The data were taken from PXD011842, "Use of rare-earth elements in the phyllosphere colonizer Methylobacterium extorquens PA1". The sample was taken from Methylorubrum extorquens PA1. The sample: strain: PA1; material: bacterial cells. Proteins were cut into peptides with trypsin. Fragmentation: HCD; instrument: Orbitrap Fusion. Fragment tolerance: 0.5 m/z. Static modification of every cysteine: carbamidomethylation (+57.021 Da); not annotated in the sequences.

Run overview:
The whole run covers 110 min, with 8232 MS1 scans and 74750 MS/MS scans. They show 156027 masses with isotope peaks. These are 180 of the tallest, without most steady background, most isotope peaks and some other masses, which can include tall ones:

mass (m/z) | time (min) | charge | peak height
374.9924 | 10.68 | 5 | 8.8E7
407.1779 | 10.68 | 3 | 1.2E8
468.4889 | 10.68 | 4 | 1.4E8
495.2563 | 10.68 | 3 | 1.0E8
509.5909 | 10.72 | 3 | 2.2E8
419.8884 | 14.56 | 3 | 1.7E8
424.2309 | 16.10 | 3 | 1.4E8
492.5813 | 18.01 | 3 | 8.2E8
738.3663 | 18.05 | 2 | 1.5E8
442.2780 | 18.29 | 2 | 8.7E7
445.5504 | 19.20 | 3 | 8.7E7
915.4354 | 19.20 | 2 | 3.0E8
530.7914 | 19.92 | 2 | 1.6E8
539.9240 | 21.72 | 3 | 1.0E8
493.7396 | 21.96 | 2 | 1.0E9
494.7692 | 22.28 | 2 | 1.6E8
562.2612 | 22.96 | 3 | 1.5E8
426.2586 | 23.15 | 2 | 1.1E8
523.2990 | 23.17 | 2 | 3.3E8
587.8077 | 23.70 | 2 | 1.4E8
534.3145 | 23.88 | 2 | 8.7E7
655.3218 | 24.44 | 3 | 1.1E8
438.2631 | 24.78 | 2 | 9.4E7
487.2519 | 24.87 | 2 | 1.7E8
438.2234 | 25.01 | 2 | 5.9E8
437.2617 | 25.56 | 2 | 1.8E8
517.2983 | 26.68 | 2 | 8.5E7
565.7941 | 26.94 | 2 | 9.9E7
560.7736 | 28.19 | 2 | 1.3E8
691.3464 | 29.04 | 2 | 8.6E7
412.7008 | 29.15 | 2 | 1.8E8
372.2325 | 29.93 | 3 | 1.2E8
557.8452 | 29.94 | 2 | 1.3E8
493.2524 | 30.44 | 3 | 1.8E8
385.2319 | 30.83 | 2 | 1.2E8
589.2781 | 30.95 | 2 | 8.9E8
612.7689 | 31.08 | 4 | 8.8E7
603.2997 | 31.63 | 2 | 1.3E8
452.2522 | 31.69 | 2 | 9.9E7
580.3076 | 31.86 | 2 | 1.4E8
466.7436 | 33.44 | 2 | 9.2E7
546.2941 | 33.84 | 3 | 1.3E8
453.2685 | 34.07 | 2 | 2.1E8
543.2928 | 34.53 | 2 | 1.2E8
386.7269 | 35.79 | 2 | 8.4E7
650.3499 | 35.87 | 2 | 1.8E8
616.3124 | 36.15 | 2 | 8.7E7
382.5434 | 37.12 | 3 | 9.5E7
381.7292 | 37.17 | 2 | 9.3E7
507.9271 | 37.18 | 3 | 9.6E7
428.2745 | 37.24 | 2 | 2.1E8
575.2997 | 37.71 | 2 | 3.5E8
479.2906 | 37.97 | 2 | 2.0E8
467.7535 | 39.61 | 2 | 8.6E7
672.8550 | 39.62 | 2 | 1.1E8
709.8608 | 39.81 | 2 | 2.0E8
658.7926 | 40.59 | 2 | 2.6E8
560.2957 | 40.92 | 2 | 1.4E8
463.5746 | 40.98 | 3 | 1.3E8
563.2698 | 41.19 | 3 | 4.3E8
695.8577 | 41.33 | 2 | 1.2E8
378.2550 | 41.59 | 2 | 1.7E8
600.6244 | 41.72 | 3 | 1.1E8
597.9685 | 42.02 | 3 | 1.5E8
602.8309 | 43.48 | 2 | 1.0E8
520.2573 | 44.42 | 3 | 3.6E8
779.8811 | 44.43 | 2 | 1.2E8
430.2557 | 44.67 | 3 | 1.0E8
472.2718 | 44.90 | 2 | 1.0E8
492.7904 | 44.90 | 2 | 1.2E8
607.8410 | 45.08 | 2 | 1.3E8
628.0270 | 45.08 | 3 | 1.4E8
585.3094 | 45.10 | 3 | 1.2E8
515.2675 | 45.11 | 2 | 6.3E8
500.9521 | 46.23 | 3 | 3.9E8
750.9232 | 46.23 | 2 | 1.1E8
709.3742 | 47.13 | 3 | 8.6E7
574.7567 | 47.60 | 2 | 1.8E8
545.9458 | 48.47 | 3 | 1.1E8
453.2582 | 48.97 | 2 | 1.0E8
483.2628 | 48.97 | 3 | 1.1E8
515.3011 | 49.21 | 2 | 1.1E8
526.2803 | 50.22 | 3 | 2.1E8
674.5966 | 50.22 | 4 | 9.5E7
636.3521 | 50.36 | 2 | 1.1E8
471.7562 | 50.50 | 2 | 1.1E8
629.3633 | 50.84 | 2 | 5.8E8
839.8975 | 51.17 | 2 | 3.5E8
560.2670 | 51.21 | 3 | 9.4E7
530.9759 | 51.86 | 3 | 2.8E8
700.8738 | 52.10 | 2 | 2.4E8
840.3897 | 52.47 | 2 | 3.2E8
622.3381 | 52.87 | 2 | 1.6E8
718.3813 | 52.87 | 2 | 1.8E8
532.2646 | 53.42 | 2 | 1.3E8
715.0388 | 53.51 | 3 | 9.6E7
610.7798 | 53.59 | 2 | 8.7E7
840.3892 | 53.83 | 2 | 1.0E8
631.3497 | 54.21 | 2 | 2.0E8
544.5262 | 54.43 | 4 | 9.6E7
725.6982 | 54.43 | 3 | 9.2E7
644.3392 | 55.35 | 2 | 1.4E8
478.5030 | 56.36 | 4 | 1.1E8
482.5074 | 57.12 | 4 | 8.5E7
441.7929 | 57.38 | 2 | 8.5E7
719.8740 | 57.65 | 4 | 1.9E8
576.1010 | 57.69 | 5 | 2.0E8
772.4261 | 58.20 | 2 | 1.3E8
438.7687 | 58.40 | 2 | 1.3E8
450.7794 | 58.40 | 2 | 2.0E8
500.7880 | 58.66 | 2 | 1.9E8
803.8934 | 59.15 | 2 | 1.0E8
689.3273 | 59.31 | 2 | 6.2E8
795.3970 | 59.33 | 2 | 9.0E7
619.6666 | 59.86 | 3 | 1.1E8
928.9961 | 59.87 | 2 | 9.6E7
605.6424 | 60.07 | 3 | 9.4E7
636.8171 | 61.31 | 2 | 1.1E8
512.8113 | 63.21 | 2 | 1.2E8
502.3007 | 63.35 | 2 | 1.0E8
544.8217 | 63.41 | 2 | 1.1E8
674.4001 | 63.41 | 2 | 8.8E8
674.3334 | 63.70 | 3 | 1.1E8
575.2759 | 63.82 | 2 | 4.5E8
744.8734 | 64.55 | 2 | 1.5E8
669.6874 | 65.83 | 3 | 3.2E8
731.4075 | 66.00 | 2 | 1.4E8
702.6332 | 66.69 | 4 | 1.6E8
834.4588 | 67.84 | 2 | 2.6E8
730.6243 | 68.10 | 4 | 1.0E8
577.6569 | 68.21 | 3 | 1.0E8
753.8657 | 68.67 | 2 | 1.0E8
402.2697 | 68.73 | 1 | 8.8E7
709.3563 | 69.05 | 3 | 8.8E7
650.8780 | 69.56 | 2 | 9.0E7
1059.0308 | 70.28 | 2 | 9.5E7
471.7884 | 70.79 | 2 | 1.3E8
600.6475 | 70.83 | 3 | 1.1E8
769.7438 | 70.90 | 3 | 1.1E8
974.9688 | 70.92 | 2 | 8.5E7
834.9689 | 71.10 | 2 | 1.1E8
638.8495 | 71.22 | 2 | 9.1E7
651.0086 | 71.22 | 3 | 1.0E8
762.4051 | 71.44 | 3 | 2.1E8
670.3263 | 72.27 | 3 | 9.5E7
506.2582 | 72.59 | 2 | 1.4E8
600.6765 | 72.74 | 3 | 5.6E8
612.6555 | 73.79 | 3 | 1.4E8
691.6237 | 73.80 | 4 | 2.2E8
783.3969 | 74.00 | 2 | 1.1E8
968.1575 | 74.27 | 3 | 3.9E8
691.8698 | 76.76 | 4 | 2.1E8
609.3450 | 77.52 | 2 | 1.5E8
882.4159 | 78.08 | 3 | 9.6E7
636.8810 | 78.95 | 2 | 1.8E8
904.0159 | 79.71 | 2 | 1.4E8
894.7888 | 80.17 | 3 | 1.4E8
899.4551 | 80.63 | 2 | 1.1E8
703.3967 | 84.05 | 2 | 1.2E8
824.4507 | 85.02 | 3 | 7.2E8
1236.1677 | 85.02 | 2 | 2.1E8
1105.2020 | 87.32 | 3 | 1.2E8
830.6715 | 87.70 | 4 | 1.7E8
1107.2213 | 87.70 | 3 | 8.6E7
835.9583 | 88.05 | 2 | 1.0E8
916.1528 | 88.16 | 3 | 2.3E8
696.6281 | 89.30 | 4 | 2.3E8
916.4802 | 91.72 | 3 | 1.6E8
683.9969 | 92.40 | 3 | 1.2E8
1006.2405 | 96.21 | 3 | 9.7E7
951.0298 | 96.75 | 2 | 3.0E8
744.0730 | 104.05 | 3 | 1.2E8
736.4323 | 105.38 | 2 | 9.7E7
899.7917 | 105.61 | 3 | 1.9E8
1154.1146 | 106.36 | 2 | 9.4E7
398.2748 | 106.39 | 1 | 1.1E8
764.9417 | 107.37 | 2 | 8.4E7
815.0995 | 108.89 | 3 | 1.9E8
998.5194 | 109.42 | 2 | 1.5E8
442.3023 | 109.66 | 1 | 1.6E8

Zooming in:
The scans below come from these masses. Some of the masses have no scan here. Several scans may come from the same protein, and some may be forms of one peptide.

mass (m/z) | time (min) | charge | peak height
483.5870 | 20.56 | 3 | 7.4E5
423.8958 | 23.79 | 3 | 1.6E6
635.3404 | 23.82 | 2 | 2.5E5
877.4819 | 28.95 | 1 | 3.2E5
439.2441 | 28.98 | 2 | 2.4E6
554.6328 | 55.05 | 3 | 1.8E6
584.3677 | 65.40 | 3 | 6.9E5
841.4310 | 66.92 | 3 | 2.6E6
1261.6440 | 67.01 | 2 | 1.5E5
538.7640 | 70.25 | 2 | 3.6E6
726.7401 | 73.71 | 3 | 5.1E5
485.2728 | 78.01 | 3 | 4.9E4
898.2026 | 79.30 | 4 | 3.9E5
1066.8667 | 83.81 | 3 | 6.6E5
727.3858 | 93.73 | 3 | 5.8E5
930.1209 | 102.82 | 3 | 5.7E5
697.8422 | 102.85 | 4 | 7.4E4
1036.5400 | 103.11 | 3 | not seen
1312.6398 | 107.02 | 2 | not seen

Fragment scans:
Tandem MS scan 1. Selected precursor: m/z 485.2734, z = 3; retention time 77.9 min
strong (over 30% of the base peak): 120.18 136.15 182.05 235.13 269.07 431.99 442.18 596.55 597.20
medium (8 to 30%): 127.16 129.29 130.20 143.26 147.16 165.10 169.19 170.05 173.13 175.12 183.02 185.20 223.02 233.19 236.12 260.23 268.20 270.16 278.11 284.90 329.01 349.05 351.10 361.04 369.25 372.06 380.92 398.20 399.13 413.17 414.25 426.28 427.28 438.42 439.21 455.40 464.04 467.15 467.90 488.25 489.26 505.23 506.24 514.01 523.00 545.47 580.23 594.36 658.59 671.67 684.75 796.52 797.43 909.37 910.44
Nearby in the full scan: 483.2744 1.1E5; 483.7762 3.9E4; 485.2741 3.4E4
Leading candidate: DFFRTELIATLK
Conf.: 99%
Protein: Lytic murein transglycosylase (BK022_13085, A0A1S1P5H7, Methylorubrum extorquens)
Peak assignments:
ion	m/z
y1	147.16
y2	260.23
y5	545.47
y6	658.59
y9++	523.00
y10++	596.55
b6	796.52
b7	909.37
b7++	455.40
a2	235.13
imm(F)	120.18
b6 13C	797.43

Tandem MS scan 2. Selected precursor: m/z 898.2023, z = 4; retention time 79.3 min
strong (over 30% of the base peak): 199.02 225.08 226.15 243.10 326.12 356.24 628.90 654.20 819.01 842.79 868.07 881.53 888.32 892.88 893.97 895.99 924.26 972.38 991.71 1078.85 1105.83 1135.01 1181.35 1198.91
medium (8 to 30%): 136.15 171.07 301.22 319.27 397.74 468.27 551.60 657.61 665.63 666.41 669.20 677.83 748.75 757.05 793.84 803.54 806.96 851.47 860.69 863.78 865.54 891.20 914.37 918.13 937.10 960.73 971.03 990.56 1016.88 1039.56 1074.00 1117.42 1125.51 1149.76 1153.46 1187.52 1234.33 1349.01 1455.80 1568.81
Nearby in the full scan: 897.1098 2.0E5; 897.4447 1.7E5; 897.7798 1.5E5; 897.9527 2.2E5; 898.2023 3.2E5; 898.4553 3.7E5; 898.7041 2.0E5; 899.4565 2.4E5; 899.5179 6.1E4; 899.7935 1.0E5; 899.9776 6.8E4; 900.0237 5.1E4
Leading candidate: QNLPDLVLGNEEGNDFVVEN[Deamidated]KDIELEAGKAYR
Conf.: 65%
Also possible: QNLPDLVLGNEEGNDFVVENKDIELEAGKAYR picked at isotope +1, probability 15%
Protein: Copper-binding protein (KEC54_10450, A0AAX3WNX9, Methylorubrum extorquens), if the peptide is right
Peak assignments, assuming the first:
ion	m/z
y6	665.63
y7++	397.74
y10	1149.76
y14++	819.01
y16++	918.13
y17++	991.71
y19++	1105.83
y20++	1135.01
y20+++	757.05
y21++	1198.91
y22+++	842.79
y24++	1349.01
b2	243.10
b3	356.24
b2-H2O	225.08
b2-NH3	226.15
a8	865.54
precursor-H2O++++	893.97
imm(Y)	136.15

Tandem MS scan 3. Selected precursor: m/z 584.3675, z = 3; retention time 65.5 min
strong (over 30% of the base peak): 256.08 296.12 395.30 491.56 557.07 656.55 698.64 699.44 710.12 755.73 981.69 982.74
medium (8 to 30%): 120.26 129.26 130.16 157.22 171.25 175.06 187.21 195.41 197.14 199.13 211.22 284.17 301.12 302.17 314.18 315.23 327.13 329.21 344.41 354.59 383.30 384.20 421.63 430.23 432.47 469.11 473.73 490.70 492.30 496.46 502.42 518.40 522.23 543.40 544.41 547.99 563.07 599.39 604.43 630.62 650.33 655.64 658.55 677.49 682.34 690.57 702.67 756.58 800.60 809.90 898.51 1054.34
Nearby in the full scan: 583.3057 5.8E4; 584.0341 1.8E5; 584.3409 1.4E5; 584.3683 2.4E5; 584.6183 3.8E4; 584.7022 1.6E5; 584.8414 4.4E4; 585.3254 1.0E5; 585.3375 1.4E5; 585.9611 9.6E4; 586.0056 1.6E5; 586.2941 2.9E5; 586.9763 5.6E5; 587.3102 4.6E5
Leading candidate: none found

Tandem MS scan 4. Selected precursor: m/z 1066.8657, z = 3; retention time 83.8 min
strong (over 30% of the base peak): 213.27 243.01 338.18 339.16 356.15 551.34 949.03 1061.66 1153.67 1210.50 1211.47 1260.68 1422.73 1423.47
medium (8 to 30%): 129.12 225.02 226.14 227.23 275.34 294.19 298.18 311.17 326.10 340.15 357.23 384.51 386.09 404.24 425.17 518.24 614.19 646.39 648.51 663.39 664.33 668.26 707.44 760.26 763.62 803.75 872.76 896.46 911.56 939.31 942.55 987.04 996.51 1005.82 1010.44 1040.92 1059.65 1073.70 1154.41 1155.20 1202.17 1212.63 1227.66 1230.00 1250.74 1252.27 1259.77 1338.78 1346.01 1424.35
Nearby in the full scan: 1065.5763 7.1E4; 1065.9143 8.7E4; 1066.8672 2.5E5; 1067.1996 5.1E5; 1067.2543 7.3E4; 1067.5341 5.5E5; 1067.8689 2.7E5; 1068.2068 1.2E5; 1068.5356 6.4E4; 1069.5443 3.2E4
Leading candidate: QNLPDLVLGNEEGNDFVVENKDIELEAGK
Conf.: 90%
Protein: Copper-binding protein (KEC54_10450, A0AAX3WNX9, Methylorubrum extorquens)
Peak assignments:
ion	m/z
y3	275.34
y4	404.24
y6	646.39
y17++	939.31
y21++	1153.67
y22++	1210.50
y23++	1259.77
b2	243.01
b3	356.15
y1-H2O	129.12
y4-H2O	386.09
y11-H2O	1227.66
y23-H2O++	1250.74
b2-H2O	225.02
b2-NH3	226.14
b3-H2O	338.18
b3-NH3	339.16
b6-NH3	664.33
a4	425.17
b6-H2O or y18-H2O+++	663.39
b3 13C	357.23

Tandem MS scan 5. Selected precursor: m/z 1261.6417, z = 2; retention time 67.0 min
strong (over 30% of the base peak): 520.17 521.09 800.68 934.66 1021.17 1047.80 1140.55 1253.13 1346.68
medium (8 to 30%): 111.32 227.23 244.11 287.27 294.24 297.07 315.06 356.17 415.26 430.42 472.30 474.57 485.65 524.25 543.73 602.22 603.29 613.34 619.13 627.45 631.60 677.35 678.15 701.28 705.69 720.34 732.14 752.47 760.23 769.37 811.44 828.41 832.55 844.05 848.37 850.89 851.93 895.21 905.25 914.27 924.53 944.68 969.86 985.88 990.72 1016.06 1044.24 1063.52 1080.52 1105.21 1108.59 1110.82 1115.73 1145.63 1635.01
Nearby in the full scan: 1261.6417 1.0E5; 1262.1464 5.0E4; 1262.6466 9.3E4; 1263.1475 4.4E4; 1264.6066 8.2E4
Leading candidate: AATANIAYDDKVIELSQAQPEFK
Conf.: 90%
Protein: Lytic murein transglycosylase (BK022_13085, A0A1S1P5H7, Methylorubrum extorquens)
Peak assignments:
ion	m/z
y2	294.24
y4	520.17
y8	934.66
y20++	1140.55
b3	244.11
b4	315.06
b7	613.34
b13	1346.68
y6-H2O	701.28
b4-H2O	297.07
b6-H2O	524.25
a4	287.27
y18++ or y9	1047.80
precursor-H2O++	1253.13

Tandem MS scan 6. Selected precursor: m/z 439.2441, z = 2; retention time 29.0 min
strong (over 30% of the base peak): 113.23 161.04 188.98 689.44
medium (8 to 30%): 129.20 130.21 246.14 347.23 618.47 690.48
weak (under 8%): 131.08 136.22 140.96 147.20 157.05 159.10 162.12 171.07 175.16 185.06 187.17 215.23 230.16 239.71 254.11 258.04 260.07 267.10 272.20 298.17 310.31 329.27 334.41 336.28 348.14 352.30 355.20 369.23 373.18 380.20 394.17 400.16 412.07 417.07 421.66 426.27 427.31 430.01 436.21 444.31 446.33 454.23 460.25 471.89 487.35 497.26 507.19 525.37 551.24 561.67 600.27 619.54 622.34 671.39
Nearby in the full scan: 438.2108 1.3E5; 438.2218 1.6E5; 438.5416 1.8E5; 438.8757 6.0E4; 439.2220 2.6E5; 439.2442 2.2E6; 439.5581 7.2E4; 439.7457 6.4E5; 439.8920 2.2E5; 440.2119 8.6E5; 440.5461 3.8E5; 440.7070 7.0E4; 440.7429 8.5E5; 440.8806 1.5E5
Leading candidate: GMAGTITVK
Conf.: 99%
Protein: Copper-binding protein (KEC54_10450, A0AAX3WNX9, Methylorubrum extorquens)
Peak assignments:
ion	m/z
y1	147.20
y2	246.14
y3	347.23
y4	460.25
y6	618.47
y7	689.44
b2	188.98
b3	260.07
y1-H2O	129.20
y1-NH3	130.21
y3-H2O	329.27
y7-H2O	671.39
b2-H2O	171.07
b5-H2O	400.16
a2	161.04
y6 13C	619.54
y7 13C	690.48

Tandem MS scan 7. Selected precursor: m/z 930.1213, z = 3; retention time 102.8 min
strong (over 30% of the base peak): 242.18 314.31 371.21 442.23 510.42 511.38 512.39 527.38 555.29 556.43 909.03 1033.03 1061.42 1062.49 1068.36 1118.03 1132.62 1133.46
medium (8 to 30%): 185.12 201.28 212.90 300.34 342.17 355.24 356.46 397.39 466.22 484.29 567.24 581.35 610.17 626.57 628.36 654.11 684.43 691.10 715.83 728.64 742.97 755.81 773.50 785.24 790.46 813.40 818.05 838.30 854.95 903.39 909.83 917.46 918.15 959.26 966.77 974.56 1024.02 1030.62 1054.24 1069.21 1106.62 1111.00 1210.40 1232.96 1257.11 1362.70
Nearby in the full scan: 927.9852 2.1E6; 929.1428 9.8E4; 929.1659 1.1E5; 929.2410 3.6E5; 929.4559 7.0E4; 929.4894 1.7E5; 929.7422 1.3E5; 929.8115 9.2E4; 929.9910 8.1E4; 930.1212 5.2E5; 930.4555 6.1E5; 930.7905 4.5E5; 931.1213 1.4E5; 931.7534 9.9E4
Leading candidate: AGLEALVAETGADEVMVASAIYDHEAR
Conf.: 99%
Protein: a variant or close relative of Luciferase-like monooxygenase (KEC54_20685, A0AAX3WBB0, Methylorubrum extorquens)
Peak assignments:
ion	m/z
y4	512.39
y5++	314.31
y6	790.46
y7	903.39
y8	974.56
y9	1061.42
y10	1132.62
y12	1362.70
y17++	917.46
y20++	1068.36
b3	242.18
b4	371.21
b5	442.23
b6	555.29
y5-NH3	610.17
y9 13C	1062.49

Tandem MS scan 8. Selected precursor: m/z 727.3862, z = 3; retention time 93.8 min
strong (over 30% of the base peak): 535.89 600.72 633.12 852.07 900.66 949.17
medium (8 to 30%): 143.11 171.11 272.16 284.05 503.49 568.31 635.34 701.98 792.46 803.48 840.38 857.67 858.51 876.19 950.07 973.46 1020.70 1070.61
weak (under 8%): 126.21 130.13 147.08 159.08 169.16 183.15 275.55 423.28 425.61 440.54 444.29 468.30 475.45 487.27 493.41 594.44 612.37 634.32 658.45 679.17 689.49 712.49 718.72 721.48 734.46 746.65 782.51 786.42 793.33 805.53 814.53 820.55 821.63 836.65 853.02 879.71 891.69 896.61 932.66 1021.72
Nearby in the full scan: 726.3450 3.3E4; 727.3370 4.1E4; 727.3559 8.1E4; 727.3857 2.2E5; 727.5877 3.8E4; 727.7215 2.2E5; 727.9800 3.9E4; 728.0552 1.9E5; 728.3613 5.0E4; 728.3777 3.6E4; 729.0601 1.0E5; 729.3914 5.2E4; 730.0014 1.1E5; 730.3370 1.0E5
Leading candidate: GLLPPPIDDIEAYWRPAEK
Conf.: 99%
Protein: Luciferase-like monooxygenase (KEC54_20685, A0AAX3WBB0, Methylorubrum extorquens)
Peak assignments:
ion	m/z
y1	147.08
y4	444.29
y6	786.42
y7++	475.45
y8	1020.70
y13+++	535.89
y14++	852.07
y14+++	568.31
y15++	900.66
y15+++	600.72
y16++	949.17
y16+++	633.12
b2	171.11
b3	284.05
y1-NH3	130.13
a2	143.11
b8 or y13++	803.48
imm(W)	159.08
y8 13C	1021.72

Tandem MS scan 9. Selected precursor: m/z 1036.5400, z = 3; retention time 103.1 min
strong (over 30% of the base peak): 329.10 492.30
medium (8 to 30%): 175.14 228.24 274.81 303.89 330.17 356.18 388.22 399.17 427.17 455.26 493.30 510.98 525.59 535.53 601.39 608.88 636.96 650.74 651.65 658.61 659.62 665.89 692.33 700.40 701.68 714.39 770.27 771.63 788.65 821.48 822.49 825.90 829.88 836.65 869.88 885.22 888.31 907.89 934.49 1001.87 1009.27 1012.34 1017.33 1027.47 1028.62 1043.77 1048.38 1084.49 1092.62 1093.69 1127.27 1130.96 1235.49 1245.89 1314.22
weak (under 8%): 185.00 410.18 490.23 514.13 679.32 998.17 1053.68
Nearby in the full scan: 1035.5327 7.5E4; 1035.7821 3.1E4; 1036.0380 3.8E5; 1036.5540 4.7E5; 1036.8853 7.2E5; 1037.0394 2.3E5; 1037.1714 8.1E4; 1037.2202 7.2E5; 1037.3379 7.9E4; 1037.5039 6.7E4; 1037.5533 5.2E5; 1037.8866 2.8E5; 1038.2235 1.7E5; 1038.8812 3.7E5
Leading candidate: VGAGGIMLPNHAPLVIAEQFGTLESLYPGR
Conf.: 90%
Protein: Luciferase-like monooxygenase (KEC54_20685, A0AAX3WBB0, Methylorubrum extorquens)
Peak assignments:
ion	m/z
y1	175.14
y3	329.10
y4	492.30
y6	692.33
y7	821.48
y8	934.49
y10	1092.62
b3	228.24
b6	455.26
b15++	714.39
y4 13C	493.30

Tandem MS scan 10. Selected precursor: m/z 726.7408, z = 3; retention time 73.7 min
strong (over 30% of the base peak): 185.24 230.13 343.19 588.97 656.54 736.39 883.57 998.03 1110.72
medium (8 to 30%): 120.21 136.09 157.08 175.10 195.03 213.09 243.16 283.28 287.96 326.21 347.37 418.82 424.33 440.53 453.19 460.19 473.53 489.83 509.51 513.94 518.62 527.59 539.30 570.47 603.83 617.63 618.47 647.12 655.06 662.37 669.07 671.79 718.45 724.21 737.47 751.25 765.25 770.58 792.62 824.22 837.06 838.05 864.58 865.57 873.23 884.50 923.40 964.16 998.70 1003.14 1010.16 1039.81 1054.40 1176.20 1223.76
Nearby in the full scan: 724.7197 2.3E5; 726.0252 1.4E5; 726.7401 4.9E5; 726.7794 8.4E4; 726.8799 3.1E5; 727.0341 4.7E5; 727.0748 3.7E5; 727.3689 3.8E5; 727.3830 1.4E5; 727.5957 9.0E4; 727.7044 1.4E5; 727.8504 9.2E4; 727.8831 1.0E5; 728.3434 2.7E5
Leading candidate: LASYAILAEAHGALAAQALPAR
Conf.: 90%
Protein: Luciferase-like monooxygenase (KEC54_20685, A0AAX3WBB0, Methylorubrum extorquens)
Peak assignments:
ion	m/z
y1	175.10
y3	343.19
y15++	724.21
y17++	837.06
y20++	998.03
b2	185.24
y3-NH3	326.21
a2 or y1-H2O	157.08
imm(Y)	136.09

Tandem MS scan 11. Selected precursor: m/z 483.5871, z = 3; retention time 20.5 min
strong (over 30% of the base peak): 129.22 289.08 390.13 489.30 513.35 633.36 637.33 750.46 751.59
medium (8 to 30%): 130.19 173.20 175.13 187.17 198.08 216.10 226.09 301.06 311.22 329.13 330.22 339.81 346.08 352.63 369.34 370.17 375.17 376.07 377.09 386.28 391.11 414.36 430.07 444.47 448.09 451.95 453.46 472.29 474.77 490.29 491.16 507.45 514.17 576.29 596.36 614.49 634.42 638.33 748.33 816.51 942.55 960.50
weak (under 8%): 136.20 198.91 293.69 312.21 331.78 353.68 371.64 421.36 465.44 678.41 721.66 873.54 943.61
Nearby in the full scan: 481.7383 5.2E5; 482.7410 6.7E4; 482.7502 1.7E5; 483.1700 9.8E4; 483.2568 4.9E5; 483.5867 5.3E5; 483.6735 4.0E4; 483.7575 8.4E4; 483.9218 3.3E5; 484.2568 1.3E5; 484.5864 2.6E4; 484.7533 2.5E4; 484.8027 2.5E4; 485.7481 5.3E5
Leading candidate: SRGIVTSDGSVTGGR
Conf.: 99%
Protein: Lipoprotein (TK0001_0497, A0A2N9AID5, Methylorubrum extorquens)
Peak assignments:
ion	m/z
y1	175.13
y3	289.08
y4	390.13
y5	489.30
y6	576.29
y7	633.36
y8	748.33
y8++	375.17
b3	301.06
b4	414.36
b5	513.35
b6	614.49
b8	816.51
b9	873.54
b10	960.50
b6-H2O	596.36
a2	216.10
a4	386.28
y4 13C	391.11
b5 13C	514.17
y7 13C	634.42

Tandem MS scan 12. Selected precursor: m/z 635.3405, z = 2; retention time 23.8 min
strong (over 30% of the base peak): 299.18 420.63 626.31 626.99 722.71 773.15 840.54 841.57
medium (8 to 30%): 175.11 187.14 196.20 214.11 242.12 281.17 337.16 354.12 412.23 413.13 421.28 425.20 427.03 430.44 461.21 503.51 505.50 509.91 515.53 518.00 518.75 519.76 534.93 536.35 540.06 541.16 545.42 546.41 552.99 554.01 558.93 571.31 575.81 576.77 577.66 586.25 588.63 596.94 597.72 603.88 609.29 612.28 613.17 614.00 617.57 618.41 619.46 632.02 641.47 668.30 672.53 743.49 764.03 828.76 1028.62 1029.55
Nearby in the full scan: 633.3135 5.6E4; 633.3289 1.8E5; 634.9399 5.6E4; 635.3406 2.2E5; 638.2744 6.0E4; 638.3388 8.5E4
Leading candidate: QLGMPATGRPGGK
Conf.: 99%
Protein: Lytic murein transglycosylase (BK022_13085, A0A1S1P5H7, Methylorubrum extorquens)
Peak assignments:
ion	m/z
y6	571.31
y7	672.53
y8	743.49
y9	840.54
y9++	420.63
y11	1028.62
b2	242.12
b3	299.18
b4	430.44
y2-NH3	187.14
b3-H2O	281.17
b4-H2O	412.23
a2	214.11
precursor-H2O++	626.31
y9 13C	841.57
y11 13C	1029.55

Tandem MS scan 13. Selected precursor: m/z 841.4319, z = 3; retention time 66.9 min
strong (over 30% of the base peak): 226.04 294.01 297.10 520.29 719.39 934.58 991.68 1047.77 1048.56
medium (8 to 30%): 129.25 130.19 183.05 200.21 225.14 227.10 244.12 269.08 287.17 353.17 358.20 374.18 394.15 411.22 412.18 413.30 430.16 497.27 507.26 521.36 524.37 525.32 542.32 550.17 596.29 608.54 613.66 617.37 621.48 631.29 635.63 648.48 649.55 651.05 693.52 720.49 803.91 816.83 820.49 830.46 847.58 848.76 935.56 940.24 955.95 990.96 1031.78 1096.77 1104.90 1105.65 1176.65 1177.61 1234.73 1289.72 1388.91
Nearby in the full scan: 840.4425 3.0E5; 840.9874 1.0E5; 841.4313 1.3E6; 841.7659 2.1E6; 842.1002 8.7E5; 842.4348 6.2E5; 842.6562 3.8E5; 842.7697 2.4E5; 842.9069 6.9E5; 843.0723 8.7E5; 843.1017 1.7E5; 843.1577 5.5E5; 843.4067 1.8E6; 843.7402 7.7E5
The same neutral mass as scan 5, at another charge and at about the same time. Shared peaks include scan 5's b3, y2, y4 and y8.
Leading candidate: AATANIAYDDKVIELSQAQPEFK
Conf.: 99%
Protein: Lytic murein transglycosylase (BK022_13085, A0A1S1P5H7, Methylorubrum extorquens)
Peak assignments:
ion	m/z
y2	294.01
y4	520.29
y5	648.48
y6	719.39
y7	847.58
y8	934.58
y10	1176.65
y11	1289.72
y12	1388.91
y14++	816.83
y16++	955.95
y17++	990.96
y18++	1047.77
y19++	1104.90
b3	244.12
b6	542.32
b12++	617.37
y5-NH3	631.29
y7-NH3	830.46
b4-H2O	297.10
b5-H2O	411.22
b5-NH3	412.18
b6-NH3	525.32
b7-NH3	596.29
b12-H2O++	608.54
a4	287.17
y9++ or b6-H2O	524.37
y4 13C	521.36
y6 13C	720.49
y7 13C	848.76
y8 13C	935.56
y10 13C	1177.61

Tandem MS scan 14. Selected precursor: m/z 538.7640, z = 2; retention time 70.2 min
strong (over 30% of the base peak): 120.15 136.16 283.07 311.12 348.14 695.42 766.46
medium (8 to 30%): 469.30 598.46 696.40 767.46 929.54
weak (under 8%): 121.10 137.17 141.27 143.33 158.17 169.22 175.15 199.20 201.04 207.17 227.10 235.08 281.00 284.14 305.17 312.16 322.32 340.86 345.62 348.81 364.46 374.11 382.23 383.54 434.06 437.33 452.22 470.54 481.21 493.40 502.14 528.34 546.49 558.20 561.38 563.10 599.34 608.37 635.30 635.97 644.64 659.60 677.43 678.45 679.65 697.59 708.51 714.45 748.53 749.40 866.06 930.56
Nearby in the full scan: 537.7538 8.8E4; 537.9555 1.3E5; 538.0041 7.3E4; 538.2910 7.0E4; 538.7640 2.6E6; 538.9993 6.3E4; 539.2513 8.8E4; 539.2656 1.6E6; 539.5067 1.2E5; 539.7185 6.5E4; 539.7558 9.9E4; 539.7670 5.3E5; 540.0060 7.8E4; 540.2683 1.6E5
Leading candidate: FYAPEFFR
Conf.: 99%
Protein: Copper-binding protein (KEC54_10450, A0AAX3WNX9, Methylorubrum extorquens)
Peak assignments:
ion	m/z
y1	175.15
y2	322.32
y3	469.30
y4	598.46
y5	695.42
y5++	348.14
y6	766.46
y7	929.54
b2	311.12
b3	382.23
y3-NH3	452.22
y5-H2O	677.43
y5-NH3	678.45
y6-NH3	749.40
a2	283.07
imm(Y)	136.16
y4 13C	599.34
y5 13C	696.40
y6 13C	767.46
y7 13C	930.56

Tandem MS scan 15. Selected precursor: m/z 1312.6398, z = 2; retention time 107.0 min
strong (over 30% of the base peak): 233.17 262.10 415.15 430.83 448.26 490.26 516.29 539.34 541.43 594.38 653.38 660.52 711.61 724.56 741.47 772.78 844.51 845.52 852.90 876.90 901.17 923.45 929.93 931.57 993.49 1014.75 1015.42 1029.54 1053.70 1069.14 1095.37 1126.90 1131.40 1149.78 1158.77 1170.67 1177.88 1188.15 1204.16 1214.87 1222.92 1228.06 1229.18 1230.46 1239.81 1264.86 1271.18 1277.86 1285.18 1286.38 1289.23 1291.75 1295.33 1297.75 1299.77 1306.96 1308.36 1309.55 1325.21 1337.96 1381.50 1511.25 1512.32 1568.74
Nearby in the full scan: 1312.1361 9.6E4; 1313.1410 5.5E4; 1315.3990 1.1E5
Leading candidate: NFDAIYSYNAAESYGLAIAVLSDR picked at isotope +1
Conf.: 90%
Protein: Lytic murein transglycosylase (BK022_13085, A0A1S1P5H7, Methylorubrum extorquens)
Peak assignments:
ion	m/z
y4	490.26
y6	660.52
y8	844.51
y10	1014.75
y11	1177.88
y12	1264.86
b2	262.10
b4	448.26
b6	724.56
b11	1230.46

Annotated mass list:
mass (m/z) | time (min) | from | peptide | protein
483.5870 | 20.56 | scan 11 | SRGIVTSDGSVTGGR | Lipoprotein (A0A2N9AID5)
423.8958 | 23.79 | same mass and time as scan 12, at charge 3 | QLGMPATGRPGGK | Lytic murein transglycosylase (A0A1S1P5H7)
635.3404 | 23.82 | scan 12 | QLGMPATGRPGGK | Lytic murein transglycosylase (A0A1S1P5H7)
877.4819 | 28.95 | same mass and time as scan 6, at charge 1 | GMAGTITVK | Copper-binding protein (A0AAX3WNX9)
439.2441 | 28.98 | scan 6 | GMAGTITVK | Copper-binding protein (A0AAX3WNX9)
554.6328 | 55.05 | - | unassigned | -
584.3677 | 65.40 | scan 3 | unassigned | -
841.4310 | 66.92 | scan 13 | AATANIAYDDKVIELSQAQPEFK | Lytic murein transglycosylase (A0A1S1P5H7)
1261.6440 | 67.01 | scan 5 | AATANIAYDDKVIELSQAQPEFK | Lytic murein transglycosylase (A0A1S1P5H7)
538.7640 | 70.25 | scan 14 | FYAPEFFR | Copper-binding protein (A0AAX3WNX9)
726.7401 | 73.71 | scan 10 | LASYAILAEAHGALAAQALPAR | Luciferase-like monooxygenase (A0AAX3WBB0)
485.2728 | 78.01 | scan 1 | DFFRTELIATLK | Lytic murein transglycosylase (A0A1S1P5H7)
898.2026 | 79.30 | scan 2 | QNLPDLVLGNEEGNDFVVEN[Deamidated]KDIELEAGKAYR (uncertain) | Copper-binding protein (A0AAX3WNX9), if the peptide is right
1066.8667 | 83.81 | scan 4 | QNLPDLVLGNEEGNDFVVENKDIELEAGK | Copper-binding protein (A0AAX3WNX9)
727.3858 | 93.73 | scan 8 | GLLPPPIDDIEAYWRPAEK | Luciferase-like monooxygenase (A0AAX3WBB0)
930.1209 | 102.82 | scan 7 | AGLEALVAETGADEVMVASAIYDHEAR | a variant or close relative of Luciferase-like monooxygenase (A0AAX3WBB0)
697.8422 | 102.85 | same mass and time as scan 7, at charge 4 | AGLEALVAETGADEVMVASAIYDHEAR | a variant or close relative of Luciferase-like monooxygenase (A0AAX3WBB0)
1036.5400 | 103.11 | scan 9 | VGAGGIMLPNHAPLVIAEQFGTLESLYPGR | Luciferase-like monooxygenase (A0AAX3WBB0)
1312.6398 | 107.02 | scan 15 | NFDAIYSYNAAESYGLAIAVLSDR picked at isotope +1 | Lytic murein transglycosylase (A0A1S1P5H7)

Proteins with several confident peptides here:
- Scans 1, 5, 12, 13 and 15: 4 peptides of Lytic murein transglycosylase (BK022_13085, A0A1S1P5H7, Methylorubrum extorquens). These scans cover residues 51-73, 152-163, 297-320 and 378-390 of its 398 residues.
- Scans 4, 6 and 14: 3 peptides of Copper-binding protein (KEC54_10450, A0AAX3WNX9, Methylorubrum extorquens). These scans cover residues 31-59, 75-82 and 136-144 of its 144 residues. Scan 2 may belong here too.
- Scans 7, 8, 9 and 10: 4 peptides of Luciferase-like monooxygenase (KEC54_20685, A0AAX3WBB0, Methylorubrum extorquens) or of its close relatives.